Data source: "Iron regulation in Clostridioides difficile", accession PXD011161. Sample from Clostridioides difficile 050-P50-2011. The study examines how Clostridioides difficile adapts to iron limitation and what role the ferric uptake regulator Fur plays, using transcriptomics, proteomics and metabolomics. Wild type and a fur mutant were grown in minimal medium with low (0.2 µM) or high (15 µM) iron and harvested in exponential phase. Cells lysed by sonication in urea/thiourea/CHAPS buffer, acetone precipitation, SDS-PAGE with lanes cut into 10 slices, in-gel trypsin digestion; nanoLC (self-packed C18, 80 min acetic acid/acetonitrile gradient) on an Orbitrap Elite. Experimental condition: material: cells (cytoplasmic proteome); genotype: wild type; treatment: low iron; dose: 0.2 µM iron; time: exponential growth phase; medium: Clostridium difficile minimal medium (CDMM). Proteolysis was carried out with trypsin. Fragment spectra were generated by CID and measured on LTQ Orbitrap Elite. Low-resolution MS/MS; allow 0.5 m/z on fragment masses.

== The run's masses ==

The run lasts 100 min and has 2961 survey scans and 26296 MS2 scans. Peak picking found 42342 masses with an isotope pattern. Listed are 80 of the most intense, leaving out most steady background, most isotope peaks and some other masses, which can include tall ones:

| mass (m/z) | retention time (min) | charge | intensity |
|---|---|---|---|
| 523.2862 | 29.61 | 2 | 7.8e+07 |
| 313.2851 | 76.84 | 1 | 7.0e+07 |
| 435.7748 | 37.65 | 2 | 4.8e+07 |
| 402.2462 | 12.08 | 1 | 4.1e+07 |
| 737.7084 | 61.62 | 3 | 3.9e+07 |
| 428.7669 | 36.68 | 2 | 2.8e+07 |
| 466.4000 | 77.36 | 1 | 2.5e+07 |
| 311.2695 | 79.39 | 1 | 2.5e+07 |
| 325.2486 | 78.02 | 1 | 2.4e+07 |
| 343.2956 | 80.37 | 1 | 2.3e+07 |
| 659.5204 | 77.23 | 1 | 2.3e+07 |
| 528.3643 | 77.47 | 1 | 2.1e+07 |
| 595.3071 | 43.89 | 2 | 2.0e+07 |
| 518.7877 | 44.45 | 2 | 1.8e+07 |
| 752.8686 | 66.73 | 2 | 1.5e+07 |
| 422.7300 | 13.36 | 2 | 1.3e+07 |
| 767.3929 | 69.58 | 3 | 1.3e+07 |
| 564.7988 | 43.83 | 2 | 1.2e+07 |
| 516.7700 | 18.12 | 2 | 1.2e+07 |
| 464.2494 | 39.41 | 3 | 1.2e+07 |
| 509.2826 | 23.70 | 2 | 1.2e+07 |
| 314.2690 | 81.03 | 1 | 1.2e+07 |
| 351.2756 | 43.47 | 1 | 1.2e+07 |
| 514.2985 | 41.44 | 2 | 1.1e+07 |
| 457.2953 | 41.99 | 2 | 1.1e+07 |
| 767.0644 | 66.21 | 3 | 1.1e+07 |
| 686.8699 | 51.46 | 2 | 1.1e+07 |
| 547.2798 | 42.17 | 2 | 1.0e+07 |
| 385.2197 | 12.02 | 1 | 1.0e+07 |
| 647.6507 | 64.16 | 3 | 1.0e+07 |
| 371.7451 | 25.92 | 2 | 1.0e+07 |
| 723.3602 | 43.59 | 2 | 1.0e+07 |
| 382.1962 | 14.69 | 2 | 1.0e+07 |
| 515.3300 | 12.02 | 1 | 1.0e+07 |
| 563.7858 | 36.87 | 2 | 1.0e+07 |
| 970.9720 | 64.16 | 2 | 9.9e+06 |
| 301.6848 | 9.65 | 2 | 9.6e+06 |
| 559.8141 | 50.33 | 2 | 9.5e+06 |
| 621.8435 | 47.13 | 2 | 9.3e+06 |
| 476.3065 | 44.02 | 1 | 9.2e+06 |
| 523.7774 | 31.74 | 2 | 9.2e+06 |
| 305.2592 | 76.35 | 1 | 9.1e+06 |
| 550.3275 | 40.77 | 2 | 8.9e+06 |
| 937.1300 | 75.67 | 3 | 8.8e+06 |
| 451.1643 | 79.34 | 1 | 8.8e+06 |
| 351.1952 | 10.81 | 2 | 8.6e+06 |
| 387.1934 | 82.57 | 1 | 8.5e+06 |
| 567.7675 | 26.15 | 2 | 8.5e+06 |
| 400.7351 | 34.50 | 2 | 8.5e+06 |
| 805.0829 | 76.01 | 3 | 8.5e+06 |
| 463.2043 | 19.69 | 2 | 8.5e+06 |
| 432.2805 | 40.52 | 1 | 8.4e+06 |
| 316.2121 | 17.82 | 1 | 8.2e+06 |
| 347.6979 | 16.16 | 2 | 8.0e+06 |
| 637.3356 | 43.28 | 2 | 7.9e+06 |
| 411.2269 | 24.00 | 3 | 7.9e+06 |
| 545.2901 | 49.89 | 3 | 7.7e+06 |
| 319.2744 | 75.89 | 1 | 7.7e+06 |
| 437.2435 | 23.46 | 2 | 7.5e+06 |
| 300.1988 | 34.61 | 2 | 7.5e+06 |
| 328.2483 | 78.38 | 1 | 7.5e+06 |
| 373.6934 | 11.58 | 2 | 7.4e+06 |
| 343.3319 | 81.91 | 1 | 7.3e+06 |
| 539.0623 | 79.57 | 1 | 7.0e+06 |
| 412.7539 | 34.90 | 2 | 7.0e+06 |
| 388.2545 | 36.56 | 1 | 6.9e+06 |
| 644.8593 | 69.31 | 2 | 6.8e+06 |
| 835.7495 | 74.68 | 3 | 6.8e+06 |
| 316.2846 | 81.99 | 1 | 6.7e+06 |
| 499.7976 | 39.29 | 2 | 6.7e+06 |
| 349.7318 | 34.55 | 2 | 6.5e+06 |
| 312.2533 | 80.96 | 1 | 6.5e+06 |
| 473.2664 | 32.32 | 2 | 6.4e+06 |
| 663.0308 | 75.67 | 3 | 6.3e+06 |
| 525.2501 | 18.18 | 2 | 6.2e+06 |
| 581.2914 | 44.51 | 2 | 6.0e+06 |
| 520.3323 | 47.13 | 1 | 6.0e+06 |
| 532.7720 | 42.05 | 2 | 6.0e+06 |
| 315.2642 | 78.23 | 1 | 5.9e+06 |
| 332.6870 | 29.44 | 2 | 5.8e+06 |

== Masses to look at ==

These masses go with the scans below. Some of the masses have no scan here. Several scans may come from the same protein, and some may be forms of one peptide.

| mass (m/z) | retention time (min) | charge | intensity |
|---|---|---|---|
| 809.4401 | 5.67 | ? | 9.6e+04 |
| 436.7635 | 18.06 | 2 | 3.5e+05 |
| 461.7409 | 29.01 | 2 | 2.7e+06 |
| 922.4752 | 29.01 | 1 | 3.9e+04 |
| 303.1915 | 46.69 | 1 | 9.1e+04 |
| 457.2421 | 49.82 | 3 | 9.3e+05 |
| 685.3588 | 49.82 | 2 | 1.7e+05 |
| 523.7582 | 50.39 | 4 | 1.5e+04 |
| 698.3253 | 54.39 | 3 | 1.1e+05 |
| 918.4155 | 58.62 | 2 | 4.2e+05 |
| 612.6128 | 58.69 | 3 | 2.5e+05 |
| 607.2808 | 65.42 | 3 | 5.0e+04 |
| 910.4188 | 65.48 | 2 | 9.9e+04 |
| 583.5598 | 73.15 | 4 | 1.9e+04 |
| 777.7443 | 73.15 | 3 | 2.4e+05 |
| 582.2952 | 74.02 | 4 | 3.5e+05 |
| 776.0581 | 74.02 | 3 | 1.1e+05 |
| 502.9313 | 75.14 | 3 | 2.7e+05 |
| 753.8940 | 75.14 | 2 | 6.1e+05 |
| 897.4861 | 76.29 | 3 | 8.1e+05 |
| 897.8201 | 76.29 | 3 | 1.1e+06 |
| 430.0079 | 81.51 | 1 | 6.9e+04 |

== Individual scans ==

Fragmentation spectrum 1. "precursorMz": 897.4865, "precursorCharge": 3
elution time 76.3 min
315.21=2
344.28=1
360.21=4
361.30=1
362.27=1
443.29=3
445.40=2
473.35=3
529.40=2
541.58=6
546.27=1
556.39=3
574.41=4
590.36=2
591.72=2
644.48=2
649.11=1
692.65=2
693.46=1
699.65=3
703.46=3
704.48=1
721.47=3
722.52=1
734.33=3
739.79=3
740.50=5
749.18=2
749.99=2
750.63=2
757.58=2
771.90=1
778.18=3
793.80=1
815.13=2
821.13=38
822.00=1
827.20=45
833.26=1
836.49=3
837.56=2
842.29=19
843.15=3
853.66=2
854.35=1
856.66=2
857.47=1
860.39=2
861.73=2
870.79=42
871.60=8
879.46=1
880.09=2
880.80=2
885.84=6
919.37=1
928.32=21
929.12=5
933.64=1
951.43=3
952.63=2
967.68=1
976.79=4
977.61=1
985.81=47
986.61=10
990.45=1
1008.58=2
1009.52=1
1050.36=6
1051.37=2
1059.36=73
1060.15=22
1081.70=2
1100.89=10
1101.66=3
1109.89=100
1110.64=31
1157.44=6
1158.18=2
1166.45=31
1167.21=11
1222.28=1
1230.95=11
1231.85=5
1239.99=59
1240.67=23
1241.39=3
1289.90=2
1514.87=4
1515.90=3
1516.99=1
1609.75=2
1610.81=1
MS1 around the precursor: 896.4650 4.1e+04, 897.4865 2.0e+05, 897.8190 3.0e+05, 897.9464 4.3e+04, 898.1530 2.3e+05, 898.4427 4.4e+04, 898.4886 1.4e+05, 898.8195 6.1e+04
Candidates, best first:
1) IVFLTFDDGPSTTNTPQVLDILKR	secure, 99%
Matched peaks: y4 529.40 | y6 757.58 | y9^2 541.58 | y12^2 699.65 | y15^2 842.29 | y16^2 870.79 | y17^2 928.32 | y18^2 985.81 | y19^2 1059.36 | y20^2 1109.89 | y21^2 1166.45 | y22^2 1239.99 | y22^3 827.20 | b3 360.21 | b4 473.35 | b5 574.41 | b6 721.47 | b7 836.49 | b8 951.43 | b9 1008.58 | b15 1609.75 | b5-H2O 556.39 | b6-H2O 703.46 | y20-H2O^2 or y20-NH3^2 1100.89 | y22-H2O^2 or y22-NH3^2 1230.95 | b3 M+1 361.30 | b6-H2O M+1 704.48 | b6 M+1 722.52 | b7 M+1 837.56 | b8 M+1 952.63 | b9 M+1 1009.52 | b15 M+1 1610.81

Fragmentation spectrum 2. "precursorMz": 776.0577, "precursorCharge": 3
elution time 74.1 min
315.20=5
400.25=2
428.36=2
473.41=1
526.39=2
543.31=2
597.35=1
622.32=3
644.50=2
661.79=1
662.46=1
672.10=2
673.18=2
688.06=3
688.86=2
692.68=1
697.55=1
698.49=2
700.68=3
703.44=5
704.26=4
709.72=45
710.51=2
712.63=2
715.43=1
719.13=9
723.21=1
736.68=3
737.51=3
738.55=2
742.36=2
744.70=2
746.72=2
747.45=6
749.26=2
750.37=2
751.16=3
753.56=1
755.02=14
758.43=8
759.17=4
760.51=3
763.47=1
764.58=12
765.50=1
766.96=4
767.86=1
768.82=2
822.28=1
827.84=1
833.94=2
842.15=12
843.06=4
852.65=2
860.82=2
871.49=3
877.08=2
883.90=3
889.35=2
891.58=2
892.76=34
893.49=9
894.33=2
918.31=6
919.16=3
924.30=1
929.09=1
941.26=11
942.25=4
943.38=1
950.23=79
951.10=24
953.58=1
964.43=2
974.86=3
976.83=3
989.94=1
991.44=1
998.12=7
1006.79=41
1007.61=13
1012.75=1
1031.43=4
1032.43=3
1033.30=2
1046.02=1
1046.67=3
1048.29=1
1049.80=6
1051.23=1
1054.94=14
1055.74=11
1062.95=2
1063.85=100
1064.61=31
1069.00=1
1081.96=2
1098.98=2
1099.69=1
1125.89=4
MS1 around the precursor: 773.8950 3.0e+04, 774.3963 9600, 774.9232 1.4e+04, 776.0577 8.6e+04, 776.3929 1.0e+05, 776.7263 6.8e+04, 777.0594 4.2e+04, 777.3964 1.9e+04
Candidates, best first:
1) SLNLDTFVNELNKTDEAM(+15.99)KK	secure, 99%
Matched peaks: y5 622.32 | y12^2 719.13 | y14^2 842.15 | y15^2 892.76 | y16^2 950.23 | y17^2 1006.79 | y18^2 1063.85 | y18^3 709.72 | b3 315.20 | b4 428.36 | y16-H2O^2 or y16-NH3^2 941.26 | y18-H2O^2 or y18-NH3^2 1054.94

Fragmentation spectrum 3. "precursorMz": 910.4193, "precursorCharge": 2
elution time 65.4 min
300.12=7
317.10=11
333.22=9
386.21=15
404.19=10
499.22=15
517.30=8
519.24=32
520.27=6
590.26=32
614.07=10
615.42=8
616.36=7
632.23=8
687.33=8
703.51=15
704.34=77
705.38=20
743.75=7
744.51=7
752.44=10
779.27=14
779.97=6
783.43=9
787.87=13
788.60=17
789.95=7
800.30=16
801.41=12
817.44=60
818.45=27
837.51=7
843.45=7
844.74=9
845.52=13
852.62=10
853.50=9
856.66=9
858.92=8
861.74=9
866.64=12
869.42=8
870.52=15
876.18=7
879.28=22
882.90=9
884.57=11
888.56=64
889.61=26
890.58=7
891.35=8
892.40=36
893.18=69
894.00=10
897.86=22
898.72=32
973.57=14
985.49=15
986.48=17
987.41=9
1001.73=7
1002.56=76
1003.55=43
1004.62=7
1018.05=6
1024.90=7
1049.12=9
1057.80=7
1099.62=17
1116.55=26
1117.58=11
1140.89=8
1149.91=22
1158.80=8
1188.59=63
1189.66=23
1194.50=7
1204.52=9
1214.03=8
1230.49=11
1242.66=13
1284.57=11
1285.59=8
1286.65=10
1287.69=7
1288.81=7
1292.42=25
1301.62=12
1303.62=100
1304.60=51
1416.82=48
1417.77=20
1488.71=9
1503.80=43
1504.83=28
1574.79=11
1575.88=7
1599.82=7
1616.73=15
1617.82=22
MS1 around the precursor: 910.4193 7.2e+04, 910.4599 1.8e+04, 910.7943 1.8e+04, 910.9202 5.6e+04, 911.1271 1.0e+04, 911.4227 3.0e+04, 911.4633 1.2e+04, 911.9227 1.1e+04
Candidates, best first:
1) NMASIDWNALNADAEGK	secure, 99%
Matched peaks: y3 333.22 | y5 519.24 | y6 590.26 | y7 704.34 | y8 817.44 | y9 888.56 | y10 1002.56 | y11 1188.59 | y12 1303.62 | y13 1416.82 | y14 1503.80 | y14^2 752.44 | y15 1574.79 | y15^2 787.87 | b3 317.10 | b5 517.30 | b6 632.23 | b10 1116.55 | b11 1230.49 | b12 1301.62 | b15 1616.73 | y7-NH3 687.33 | y9-H2O 870.52 | y12-NH3 1286.65 | b3-NH3 300.12 | b5-H2O 499.22 | b6-NH3 615.42 | b7-H2O 800.30 | b9-NH3 986.48 | b10-NH3 1099.62 | b12-NH3 1284.57 | b15-NH3 1599.82 | b4-H2O or y4-H2O 386.21 | b4 or y4 404.19 | b9-H2O or y10-NH3 985.49 | y5 M+1 520.27 | y7 M+1 705.38 | y9 M+1 889.61 | b9-NH3 M+1 987.41 | b10 M+1 1117.58 | y11 M+1 1189.66 | y12-NH3 M+1 1287.69 | y12 M+1 1304.60 | y13 M+1 1417.77 | y14 M+1 1504.83 | y15 M+1 1575.88

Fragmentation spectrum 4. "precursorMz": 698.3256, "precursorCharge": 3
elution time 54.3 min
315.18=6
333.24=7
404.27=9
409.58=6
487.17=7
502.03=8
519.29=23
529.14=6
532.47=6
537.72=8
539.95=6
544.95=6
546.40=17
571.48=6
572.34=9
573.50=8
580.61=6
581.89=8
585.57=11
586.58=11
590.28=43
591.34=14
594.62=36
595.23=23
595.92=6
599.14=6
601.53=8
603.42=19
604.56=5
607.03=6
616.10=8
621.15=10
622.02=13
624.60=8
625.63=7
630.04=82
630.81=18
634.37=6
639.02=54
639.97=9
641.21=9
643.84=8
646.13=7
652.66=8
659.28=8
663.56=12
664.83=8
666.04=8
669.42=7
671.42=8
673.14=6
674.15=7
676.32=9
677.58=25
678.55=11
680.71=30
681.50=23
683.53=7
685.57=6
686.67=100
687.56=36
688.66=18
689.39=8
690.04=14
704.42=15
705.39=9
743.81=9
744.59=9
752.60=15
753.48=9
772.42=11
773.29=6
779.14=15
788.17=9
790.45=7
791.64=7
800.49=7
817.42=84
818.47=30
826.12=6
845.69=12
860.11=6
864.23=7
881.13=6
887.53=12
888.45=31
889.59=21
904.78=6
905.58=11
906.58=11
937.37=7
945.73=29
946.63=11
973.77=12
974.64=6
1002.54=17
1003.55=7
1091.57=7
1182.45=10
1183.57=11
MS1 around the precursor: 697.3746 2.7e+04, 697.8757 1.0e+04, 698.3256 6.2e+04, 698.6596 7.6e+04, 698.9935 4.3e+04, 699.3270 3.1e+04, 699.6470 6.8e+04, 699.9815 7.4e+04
Compared with scan 3, the neutral mass is about 273.13 Da heavier. Shared peaks include scan 3's y3, y7, y8, y9 and y10. Moved by the same mass: scan 3's b5 to 790.45 (b7 here), b6 to 905.58 (b8 here).
Candidates, best first:
1) EKNM(+15.99)ASIDWNALNADAEGK	secure, 99%
Matched peaks: y3 333.24 | y4 404.27 | y7 704.42 | y8 817.42 | y9 888.45 | y10 1002.54 | y10^2 502.03 | y12^2 652.66 | b7 790.45 | b8 905.58 | b9 1091.57 | b9^2 546.40 | b10^2 603.42 | b11^2 639.02 | b15^2 845.69 | b16^2 881.13 | b17^2 945.73 | y3-H2O 315.18 | b6-H2O 659.28 | b7-H2O 772.42 | b11-H2O^2 630.04 | y5 or b4 519.29 | y6-H2O or b5-H2O 572.34 | y6 or b5 590.28 | y11^2 or b10-H2O^2 594.62 | y14^2 or b13^2 752.60 | b14-H2O^2 or y15-H2O^2 779.14 | y15^2 or b14^2 788.17 | b7-H2O M+1 773.29 | y8 M+1 818.47 | y9 M+1 889.59 | y10 M+1 1003.55

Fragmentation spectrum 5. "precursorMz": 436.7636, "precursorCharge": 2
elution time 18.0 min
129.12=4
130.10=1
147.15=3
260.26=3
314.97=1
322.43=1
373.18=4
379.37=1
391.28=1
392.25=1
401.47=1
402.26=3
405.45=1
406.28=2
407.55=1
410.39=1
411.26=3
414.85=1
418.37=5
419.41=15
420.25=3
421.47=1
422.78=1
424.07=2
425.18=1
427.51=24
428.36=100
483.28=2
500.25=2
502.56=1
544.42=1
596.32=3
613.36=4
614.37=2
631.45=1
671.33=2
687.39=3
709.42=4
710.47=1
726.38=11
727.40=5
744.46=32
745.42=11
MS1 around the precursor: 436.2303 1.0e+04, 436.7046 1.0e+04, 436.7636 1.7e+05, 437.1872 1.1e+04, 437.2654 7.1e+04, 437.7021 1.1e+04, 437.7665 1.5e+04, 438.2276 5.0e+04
Candidates, best first:
1) KGANEILK	secure, 99%
Matched peaks: y1 147.15 | y2 260.26 | y6 687.39 | y7 744.46 | b6 613.36 | b7 726.38 | y1-H2O 129.12 | b6-NH3 596.32 | b7-NH3 709.42 | precursor-H2O^2 427.51 | b6 M+1 614.37 | b7-NH3 M+1 710.47 | y7 M+1 745.42

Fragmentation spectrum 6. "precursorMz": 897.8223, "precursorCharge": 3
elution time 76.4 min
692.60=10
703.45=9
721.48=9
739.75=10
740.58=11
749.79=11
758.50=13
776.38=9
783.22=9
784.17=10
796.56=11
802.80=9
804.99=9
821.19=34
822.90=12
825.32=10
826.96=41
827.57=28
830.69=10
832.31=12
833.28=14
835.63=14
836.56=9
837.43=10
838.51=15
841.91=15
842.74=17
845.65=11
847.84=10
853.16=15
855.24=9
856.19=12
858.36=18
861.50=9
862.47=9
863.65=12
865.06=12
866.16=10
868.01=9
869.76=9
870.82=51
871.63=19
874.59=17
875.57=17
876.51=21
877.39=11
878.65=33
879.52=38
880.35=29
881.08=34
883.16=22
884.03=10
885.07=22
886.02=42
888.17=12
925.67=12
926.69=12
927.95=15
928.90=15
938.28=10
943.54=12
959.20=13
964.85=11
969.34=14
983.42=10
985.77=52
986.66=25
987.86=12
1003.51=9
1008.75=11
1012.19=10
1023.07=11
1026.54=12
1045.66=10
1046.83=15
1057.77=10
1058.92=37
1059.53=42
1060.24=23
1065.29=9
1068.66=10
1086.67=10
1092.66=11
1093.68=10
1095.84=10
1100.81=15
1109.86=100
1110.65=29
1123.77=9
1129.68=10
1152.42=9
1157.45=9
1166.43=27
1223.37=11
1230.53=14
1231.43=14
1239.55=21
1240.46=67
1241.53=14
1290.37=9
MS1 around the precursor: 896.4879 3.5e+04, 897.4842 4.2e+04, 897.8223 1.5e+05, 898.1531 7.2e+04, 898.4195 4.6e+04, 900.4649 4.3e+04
Candidates, best first:
1) IVFLTFDDGPSTTNTPQVLDILKR as its M+1 isotope	probable, 85%
Matched peaks: y16^2 870.82 | y18^2 985.77 | y19^2 1059.53 | y20^2 1109.86 | y22^3 826.96 | b6 721.48

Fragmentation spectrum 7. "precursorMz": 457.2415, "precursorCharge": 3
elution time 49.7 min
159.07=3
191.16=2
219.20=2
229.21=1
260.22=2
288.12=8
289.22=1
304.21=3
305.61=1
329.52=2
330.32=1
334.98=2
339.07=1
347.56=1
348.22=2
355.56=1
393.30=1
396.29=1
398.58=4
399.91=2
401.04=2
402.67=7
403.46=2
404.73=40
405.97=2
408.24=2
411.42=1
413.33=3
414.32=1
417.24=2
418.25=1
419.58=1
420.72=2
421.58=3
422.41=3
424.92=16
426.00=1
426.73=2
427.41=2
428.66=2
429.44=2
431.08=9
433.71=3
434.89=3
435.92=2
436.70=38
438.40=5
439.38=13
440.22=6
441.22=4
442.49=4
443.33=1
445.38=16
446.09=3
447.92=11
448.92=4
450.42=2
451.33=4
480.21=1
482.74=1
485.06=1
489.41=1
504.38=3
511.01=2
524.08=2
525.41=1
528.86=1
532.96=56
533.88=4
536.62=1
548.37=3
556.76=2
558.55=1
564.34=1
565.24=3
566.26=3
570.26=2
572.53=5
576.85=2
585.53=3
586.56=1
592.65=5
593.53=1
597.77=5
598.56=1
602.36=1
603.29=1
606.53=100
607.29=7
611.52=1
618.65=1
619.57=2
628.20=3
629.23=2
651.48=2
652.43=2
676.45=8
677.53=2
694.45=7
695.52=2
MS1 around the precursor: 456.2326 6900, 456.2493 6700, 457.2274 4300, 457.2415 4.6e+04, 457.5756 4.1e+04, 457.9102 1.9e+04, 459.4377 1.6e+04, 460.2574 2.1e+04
Candidates, best first:
1) GTFFIKGDSLER	secure, 99%
Matched peaks: y2 304.21 | y3 417.24 | y4 504.38 | y9^2 532.96 | y10^2 606.53 | y10^3 404.73 | b2 159.07 | b5 566.26 | b6 694.45 | b3-H2O 288.12 | b8-H2O^2 424.92 | b6 M+1 695.52

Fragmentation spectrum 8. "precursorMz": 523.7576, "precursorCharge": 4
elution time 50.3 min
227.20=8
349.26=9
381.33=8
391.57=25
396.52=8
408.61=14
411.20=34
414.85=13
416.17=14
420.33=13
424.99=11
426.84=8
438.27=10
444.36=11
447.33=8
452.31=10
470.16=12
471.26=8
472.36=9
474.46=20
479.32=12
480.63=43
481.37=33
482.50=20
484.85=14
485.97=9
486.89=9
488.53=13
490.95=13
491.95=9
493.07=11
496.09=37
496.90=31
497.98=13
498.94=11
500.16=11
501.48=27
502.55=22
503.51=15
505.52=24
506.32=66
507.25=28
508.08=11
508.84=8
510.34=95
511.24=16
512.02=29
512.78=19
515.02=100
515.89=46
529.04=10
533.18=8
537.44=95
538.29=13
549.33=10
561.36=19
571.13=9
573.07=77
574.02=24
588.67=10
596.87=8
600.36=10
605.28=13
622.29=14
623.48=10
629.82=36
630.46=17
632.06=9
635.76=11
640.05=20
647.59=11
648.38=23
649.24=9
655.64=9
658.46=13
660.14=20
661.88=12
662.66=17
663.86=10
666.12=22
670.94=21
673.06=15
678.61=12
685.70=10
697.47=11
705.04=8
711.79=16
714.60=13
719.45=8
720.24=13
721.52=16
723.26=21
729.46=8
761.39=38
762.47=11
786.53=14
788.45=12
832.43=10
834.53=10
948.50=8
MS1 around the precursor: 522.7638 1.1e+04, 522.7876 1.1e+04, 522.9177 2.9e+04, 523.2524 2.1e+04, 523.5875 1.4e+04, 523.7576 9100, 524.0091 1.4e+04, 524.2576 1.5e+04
Candidates, best first:
1) NM(+15.99)ASIDWNALNADAEGKKK	secure, 99%
Matched peaks: y9^2 480.63 | y10^2 537.44 | y11^2 573.07 | y12^2 629.82 | b5 533.18 | b6 648.38 | b8 948.50 | b9^2 510.34 | b6 M+1 649.24

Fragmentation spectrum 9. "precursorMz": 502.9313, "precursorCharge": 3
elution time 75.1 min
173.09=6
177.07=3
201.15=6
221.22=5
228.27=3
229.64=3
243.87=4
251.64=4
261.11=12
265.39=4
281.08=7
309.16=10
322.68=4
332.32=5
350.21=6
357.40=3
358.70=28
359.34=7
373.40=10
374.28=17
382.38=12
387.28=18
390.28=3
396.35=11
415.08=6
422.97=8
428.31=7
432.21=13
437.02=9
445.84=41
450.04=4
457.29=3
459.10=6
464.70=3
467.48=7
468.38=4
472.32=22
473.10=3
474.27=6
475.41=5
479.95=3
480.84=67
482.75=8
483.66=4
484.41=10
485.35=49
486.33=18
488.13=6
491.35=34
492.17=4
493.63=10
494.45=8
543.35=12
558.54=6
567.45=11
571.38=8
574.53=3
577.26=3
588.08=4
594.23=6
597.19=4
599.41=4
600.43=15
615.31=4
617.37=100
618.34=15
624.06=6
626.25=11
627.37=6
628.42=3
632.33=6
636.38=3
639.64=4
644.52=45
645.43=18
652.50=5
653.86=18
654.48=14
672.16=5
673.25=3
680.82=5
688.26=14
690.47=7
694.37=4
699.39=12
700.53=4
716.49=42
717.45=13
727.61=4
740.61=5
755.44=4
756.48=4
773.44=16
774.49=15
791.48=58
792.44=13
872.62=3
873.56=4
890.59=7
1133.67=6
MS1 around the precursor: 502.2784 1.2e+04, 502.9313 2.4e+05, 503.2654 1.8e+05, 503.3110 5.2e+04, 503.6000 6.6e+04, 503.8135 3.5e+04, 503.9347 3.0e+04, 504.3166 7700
Compared with scan 2, the neutral mass is about 819.38 Da lighter. Shared peaks include scan 2's b4. Shifted by that mass, divided by the ion's charge: that scan's y12^2 to 309.16 (y5^2 here), y14^2 to 432.21 (y7^2 here), y15^2 to 482.75 (y8^2 here), y18^2 to 653.86 (y11^2 here).
Candidates, best first:
1) SLNLDTFVNELNK	secure, 99%
Matched peaks: y2 261.11 | y3 374.28 | y5 617.37 | y5^2 309.16 | y6 716.49 | y6^2 358.70 | y7^2 432.21 | y8^2 482.75 | y11^2 653.86 | b2 201.15 | b4 428.31 | b5 543.35 | b6 644.52 | b7 791.48 | b7^2 396.35 | b8 890.59 | b8^2 445.84 | b10 1133.67 | b10^2 567.45 | y4-H2O 485.35 | y5-H2O 599.41 | y5-NH3 600.43 | y6-NH3 699.39 | b7-H2O 773.44 | b7-H2O^2 387.28 | b8-H2O^2 437.02 | y5 M+1 618.34 | b6 M+1 645.43 | y6-NH3 M+1 700.53 | y6 M+1 717.45 | b7 M+1 792.44

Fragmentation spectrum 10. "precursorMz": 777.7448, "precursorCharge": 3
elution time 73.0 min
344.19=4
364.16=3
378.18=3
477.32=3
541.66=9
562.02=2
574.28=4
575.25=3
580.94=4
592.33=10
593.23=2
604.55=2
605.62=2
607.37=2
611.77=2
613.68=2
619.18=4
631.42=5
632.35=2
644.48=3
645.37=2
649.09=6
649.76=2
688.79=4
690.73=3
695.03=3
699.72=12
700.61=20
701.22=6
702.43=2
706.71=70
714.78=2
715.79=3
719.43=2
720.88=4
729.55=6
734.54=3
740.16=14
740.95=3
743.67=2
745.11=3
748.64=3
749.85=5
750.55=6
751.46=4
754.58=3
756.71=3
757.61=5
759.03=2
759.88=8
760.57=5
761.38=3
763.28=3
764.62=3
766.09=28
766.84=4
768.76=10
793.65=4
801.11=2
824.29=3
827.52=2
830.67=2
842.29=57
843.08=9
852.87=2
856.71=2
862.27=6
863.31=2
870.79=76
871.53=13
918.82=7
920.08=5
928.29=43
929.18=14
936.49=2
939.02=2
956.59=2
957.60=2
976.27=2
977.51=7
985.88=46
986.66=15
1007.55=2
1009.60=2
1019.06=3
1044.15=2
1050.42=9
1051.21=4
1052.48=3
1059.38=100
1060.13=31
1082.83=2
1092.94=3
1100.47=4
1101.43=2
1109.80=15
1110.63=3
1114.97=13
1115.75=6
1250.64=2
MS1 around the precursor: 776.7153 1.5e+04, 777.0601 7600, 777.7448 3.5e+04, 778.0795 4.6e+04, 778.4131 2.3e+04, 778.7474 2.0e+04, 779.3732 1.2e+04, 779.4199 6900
Compared with scan 1, this peptide measures about 359.23 Da lighter. Recurring here: that scan's y9^2, y12^2, y15^2, y16^2, y17^2, y18^2, y19^2 and y20^2. Shifted by that mass: scan 1's b7 to 477.32 (b4 here), b8 to 592.33 (b5 here), b15 to 1250.64 (b12 here).
Candidates, best first:
1) LTFDDGPSTTNTPQVLDILKR	secure, 99%
Matched peaks: y5 644.48 | y6 757.61 | y7 856.71 | y9^2 541.66 | y12^2 699.72 | y15^2 842.29 | y16^2 870.79 | y17^2 928.29 | y18^2 985.88 | y19^2 1059.38 | y19^3 706.71 | y20^2 1109.80 | y20^3 740.16 | b4 477.32 | b5 592.33 | b12 1250.64 | y19-H2O^3 700.61 | b5-H2O 574.28 | y19-H2O^2 or y19-NH3^2 1050.42 | b5 M+1 593.23

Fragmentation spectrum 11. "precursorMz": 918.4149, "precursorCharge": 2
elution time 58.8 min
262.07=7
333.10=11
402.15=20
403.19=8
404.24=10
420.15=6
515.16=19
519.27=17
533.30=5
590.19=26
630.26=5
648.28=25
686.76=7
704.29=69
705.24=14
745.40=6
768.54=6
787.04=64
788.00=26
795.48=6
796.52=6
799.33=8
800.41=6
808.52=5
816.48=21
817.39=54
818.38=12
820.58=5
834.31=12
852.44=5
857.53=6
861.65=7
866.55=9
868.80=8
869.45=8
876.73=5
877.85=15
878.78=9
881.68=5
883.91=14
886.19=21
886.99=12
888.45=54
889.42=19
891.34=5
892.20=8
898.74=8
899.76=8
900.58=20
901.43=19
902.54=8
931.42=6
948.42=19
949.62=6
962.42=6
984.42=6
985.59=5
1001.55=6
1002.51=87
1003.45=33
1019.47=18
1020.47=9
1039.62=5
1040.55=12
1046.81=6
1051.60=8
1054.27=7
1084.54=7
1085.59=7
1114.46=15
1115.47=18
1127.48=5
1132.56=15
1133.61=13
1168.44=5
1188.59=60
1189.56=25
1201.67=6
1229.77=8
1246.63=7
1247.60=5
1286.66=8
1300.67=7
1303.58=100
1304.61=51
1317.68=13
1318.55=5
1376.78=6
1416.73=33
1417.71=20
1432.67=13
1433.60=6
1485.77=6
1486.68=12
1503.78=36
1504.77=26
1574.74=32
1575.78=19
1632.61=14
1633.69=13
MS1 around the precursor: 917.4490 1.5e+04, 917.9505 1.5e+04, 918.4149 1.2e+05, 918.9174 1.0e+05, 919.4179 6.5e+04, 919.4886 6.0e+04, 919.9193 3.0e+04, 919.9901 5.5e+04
Compared with scan 3, the neutral mass is about 15.99 Da heavier. The peaks in common include scan 3's y8, y9, y10, y11, y12, y13, y14 and y15. Moved by the same mass: that scan's b5 to 533.30, b6 to 648.28, b10 to 1132.56, b11 to 1246.63, b12 to 1317.68.
Candidates, best first:
1) NM(+15.99)ASIDWNALNADAEGK	secure, 99%
Matched peaks: y4 404.24 | y5 519.27 | y6 590.19 | y7 704.29 | y8 817.39 | y9 888.45 | y10 1002.51 | y11 1188.59 | y12 1303.58 | y13 1416.73 | y14 1503.78 | y15 1574.74 | y16^2 861.65 | b2 262.07 | b4 420.15 | b5 533.30 | b6 648.28 | b7 834.31 | b8 948.42 | b9 1019.47 | b10 1132.56 | b11 1246.63 | b12 1317.68 | b13 1432.67 | b15 1632.61 | y8-H2O 799.33 | y10-H2O 984.42 | y12-NH3 1286.66 | y16-H2O^2 852.44 | b4-H2O 402.15 | b5-H2O 515.16 | b6-H2O 630.26 | b7-H2O 816.48 | b8-NH3 931.42 | b9-H2O 1001.55 | b10-H2O 1114.46 | b10-NH3 1115.47 | b12-NH3 1300.67 | b3 or y3 333.10 | b14-NH3 or y14-NH3 1486.68 | y7 M+1 705.24 | y8 M+1 818.38 | y9 M+1 889.42 | b8 M+1 949.62 | y10 M+1 1003.45 | b9 M+1 1020.47 | b10 M+1 1133.61 | y11 M+1 1189.56 | b11 M+1 1247.60 | y12 M+1 1304.61 | b12 M+1 1318.55 | y13 M+1 1417.71 | b13 M+1 1433.60 | y14 M+1 1504.77 | y15 M+1 1575.78 | b15 M+1 1633.69

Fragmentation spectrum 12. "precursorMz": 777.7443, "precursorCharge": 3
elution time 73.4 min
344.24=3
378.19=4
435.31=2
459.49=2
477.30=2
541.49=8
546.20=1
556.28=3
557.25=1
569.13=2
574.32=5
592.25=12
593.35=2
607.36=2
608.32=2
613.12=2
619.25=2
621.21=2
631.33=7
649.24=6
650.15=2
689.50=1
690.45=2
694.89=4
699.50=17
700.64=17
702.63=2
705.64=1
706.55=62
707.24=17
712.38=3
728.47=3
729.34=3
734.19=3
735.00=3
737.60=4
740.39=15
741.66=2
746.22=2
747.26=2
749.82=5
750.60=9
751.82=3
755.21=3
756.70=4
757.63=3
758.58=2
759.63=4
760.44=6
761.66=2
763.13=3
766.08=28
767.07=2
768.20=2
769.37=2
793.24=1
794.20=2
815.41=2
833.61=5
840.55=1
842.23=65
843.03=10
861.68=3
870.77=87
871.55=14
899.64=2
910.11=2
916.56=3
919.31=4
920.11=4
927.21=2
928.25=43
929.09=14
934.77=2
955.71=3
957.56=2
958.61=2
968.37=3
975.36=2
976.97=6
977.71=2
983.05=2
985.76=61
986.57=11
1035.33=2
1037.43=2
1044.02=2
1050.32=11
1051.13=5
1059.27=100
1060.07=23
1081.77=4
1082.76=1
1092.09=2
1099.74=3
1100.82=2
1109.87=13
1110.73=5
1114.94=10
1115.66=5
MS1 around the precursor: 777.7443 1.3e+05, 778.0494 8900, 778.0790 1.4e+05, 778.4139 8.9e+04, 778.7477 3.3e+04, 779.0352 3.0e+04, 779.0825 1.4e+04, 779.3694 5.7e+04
The same precursor as scan 10 and at about the same time. Shared peaks include that scan's y12^2, y15^2, y16^2, y17^2, y18^2, y19^2, y19^3 and y20^2.
Candidates, best first:
1) LTFDDGPSTTNTPQVLDILKR	secure, 99%
Matched peaks: y9 1081.77 | y12^2 699.50 | y15^2 842.23 | y16^2 870.77 | y17^2 928.25 | y18^2 985.76 | y19^2 1059.27 | y19^3 706.55 | y20^2 1109.87 | b4 477.30 | b5 592.25 | b6 649.24 | y19-H2O^2 1050.32 | b3-H2O 344.24 | y20^3 or y6-NH3 740.39 | b5 M+1 593.35 | b6 M+1 650.15 | y9 M+1 1082.76

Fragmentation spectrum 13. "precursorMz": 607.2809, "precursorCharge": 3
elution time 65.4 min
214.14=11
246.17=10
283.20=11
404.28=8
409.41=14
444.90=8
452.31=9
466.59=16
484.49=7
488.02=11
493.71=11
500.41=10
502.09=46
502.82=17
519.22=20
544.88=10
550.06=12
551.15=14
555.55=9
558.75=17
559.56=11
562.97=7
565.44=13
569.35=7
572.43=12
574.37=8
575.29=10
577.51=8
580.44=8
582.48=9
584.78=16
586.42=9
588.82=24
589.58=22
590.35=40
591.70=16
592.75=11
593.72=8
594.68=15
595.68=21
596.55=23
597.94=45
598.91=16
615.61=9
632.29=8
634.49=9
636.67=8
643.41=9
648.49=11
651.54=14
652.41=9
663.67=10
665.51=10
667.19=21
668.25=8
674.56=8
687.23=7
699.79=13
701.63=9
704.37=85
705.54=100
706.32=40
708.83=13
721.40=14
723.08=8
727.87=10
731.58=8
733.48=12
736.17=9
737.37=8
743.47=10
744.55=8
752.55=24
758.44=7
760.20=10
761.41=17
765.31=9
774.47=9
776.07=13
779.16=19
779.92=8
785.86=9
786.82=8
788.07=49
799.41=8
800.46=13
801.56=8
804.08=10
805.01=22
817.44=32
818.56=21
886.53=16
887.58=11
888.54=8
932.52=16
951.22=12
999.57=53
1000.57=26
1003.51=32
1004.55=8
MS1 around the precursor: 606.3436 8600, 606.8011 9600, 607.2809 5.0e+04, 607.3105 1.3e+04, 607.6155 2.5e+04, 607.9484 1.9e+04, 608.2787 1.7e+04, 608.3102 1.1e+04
The same neutral mass as scan 3, in a different charge state and at about the same time. Shared peaks include scan 3's b6, y5, y6, y7, y8, y14^2 and y15^2.
Candidates, best first:
1) NMASIDWNALNADAEGK	secure, 99%
Matched peaks: y5 519.22 | y6 590.35 | y7 704.37 | y8 817.44 | y8^2 409.41 | y9^2 444.90 | y14^2 752.55 | y15^2 788.07 | b2 246.17 | b6 632.29 | b8 932.52 | b9 1003.51 | b12^2 651.54 | y10^2 or b9^2 502.09 | b13^2 or y13^2 708.83 | y8 M+1 818.56 | b9 M+1 1004.55

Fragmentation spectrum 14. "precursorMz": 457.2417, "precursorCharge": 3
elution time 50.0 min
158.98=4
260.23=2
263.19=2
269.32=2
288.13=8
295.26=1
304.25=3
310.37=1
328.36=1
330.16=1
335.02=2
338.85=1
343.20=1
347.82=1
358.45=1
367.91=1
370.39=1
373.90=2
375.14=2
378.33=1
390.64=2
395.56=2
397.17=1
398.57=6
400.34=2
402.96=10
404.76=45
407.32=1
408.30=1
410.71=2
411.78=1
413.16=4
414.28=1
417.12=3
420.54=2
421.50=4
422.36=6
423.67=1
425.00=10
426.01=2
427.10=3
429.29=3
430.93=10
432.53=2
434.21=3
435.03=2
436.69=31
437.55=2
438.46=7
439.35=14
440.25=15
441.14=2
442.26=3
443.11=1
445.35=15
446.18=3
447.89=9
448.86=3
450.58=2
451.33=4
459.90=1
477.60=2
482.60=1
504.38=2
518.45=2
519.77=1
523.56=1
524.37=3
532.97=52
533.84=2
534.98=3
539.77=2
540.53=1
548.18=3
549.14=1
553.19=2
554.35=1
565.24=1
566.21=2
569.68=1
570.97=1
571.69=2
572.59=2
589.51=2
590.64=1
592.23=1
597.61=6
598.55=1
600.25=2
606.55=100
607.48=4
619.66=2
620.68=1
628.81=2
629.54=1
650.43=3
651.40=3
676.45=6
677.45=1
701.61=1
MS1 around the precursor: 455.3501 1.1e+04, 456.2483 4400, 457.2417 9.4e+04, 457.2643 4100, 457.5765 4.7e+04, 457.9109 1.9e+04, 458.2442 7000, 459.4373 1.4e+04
Same precursor as scan 7 and at about the same time. The peaks in common include that scan's b2, y2, y3, y4, y9^2, y10^2 and y10^3.
Candidates, best first:
1) GTFFIKGDSLER	secure, 99%
Matched peaks: y2 304.25 | y3 417.12 | y4 504.38 | y7^2 402.96 | y9^2 532.97 | y10^2 606.55 | y10^3 404.76 | b2 158.98 | b3-H2O 288.13 | b8-H2O^2 425.00

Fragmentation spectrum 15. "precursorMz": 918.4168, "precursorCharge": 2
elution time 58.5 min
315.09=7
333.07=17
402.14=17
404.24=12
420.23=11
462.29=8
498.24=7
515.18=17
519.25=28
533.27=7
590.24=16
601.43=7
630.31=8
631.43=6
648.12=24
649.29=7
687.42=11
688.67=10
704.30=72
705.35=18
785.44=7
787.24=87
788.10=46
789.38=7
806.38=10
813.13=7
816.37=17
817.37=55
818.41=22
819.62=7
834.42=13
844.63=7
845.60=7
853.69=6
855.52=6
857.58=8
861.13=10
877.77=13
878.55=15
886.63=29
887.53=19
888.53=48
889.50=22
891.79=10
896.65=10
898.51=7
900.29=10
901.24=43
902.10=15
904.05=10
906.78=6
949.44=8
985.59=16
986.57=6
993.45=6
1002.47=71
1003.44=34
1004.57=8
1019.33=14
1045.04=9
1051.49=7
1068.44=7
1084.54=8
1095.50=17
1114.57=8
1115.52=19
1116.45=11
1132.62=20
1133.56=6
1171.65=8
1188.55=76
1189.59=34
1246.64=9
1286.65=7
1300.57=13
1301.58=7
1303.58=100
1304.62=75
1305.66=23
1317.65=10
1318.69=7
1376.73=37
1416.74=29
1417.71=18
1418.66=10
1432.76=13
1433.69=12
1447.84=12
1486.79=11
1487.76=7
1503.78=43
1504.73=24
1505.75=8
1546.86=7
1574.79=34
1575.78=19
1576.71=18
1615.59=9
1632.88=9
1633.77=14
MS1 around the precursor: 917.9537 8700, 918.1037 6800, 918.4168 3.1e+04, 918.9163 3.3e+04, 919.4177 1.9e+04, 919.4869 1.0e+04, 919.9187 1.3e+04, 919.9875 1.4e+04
The same precursor as scan 11 and at about the same time. Shared peaks include that scan's y8, y9, y10, y11, y12, y13, y14 and y15.
Candidates, best first:
1) NM(+15.99)ASIDWNALNADAEGK	secure, 99%
Matched peaks: y4 404.24 | y5 519.25 | y6 590.24 | y7 704.30 | y8 817.37 | y9 888.53 | y10 1002.47 | y11 1188.55 | y12 1303.58 | y13 1416.74 | y14 1503.78 | y15 1574.79 | b4 420.23 | b5 533.27 | b7 834.42 | b9 1019.33 | b10 1132.62 | b11 1246.64 | b12 1317.65 | b13 1432.76 | y12-NH3 1286.65 | b3-H2O 315.09 | b4-H2O 402.14 | b5-H2O 515.18 | b6-H2O 630.31 | b7-H2O 816.37 | b10-H2O 1114.57 | b10-NH3 1115.52 | b12-NH3 1300.57 | b15-NH3 1615.59 | a7 806.38 | b3 or y3 333.07 | y7 M+1 705.35 | y8 M+1 818.41 | y9 M+1 889.50 | y10 M+1 1003.44 | b10-NH3 M+1 1116.45 | b10 M+1 1133.56 | y11 M+1 1189.59 | b12-NH3 M+1 1301.58 | y12 M+1 1304.62 | b12 M+1 1318.69 | y13 M+1 1417.71 | b13 M+1 1433.69 | y14 M+1 1504.73 | y15 M+1 1575.78

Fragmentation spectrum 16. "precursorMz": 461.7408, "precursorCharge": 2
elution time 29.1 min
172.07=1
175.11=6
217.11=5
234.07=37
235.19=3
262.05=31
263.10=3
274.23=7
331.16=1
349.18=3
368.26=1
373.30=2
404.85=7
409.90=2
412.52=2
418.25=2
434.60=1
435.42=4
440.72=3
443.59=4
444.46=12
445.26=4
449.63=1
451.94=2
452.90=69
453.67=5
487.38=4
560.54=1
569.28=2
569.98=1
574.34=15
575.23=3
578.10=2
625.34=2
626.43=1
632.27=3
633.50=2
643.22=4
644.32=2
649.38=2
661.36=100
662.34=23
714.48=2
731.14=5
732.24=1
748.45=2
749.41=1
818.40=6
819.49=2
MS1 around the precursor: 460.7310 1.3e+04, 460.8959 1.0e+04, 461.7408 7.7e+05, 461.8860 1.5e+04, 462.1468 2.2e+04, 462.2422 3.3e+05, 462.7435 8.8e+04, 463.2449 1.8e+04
Candidates, best first:
1) NFSSNVVR	secure, 99%
Matched peaks: y1 175.11 | y2 274.23 | y3 373.30 | y4 487.38 | y5 574.34 | y6 661.36 | y7^2 404.85 | b2 262.05 | b3 349.18 | b6 649.38 | b6-NH3 632.27 | a2 234.07 | precursor-H2O^2 452.90 | y5 M+1 575.23 | y6 M+1 662.34

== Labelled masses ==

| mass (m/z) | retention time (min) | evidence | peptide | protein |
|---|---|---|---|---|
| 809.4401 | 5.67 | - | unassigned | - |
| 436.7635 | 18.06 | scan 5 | KGANEILK | Polysaccharide deacetylase (A0AB74R4C1) |
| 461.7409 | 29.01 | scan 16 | NFSSNVVR | Polysaccharide deacetylase (A0AB74R4C1) |
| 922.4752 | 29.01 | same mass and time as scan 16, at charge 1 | NFSSNVVR | Polysaccharide deacetylase (A0AB74R4C1) |
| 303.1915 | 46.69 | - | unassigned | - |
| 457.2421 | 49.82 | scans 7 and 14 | GTFFIKGDSLER | Polysaccharide deacetylase (A0AB74R4C1) |
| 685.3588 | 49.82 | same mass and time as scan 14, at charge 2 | GTFFIKGDSLER | Polysaccharide deacetylase (A0AB74R4C1) |
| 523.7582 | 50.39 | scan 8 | NM(+15.99)ASIDWNALNADAEGKKK | Polysaccharide deacetylase (A0AB74R4C1) |
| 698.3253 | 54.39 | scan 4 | EKNM(+15.99)ASIDWNALNADAEGK | Polysaccharide deacetylase (A0AB74R4C1) |
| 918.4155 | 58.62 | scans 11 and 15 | NM(+15.99)ASIDWNALNADAEGK | Polysaccharide deacetylase (A0AB74R4C1) |
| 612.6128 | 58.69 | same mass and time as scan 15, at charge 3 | NM(+15.99)ASIDWNALNADAEGK | Polysaccharide deacetylase (A0AB74R4C1) |
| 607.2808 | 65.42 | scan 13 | NMASIDWNALNADAEGK | Polysaccharide deacetylase (A0AB74R4C1) |
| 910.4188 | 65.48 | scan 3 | NMASIDWNALNADAEGK | Polysaccharide deacetylase (A0AB74R4C1) |
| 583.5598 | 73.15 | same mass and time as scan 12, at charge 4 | LTFDDGPSTTNTPQVLDILKR | Polysaccharide deacetylase (A0AB74R4C1) |
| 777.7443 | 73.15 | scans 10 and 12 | LTFDDGPSTTNTPQVLDILKR | Polysaccharide deacetylase (A0AB74R4C1) |
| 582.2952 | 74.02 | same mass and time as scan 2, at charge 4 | SLNLDTFVNELNKTDEAM(+15.99)KK | Polysaccharide deacetylase (A0AB74R4C1) |
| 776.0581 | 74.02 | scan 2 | SLNLDTFVNELNKTDEAM(+15.99)KK | Polysaccharide deacetylase (A0AB74R4C1) |
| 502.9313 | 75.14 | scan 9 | SLNLDTFVNELNK | Polysaccharide deacetylase (A0AB74R4C1) |
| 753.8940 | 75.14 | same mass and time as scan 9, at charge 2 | SLNLDTFVNELNK | Polysaccharide deacetylase (A0AB74R4C1) |
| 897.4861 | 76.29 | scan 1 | IVFLTFDDGPSTTNTPQVLDILKR | Polysaccharide deacetylase (A0AB74R4C1) |
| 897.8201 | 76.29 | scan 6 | IVFLTFDDGPSTTNTPQVLDILKR as its M+1 isotope | Polysaccharide deacetylase (A0AB74R4C1) |
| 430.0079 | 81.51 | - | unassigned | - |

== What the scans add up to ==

- Scans 1, 2, 3, 4, 5, 6, 7, 8, 9, 10, 11, 12, 13, 14, 15 and 16: 10 peptides of Polysaccharide deacetylase (pdaA_6, A0AB74R4C1). These scans cover residues 95-118, 123-142, 168-187, 192-199 and 219-239 of its 293 residues.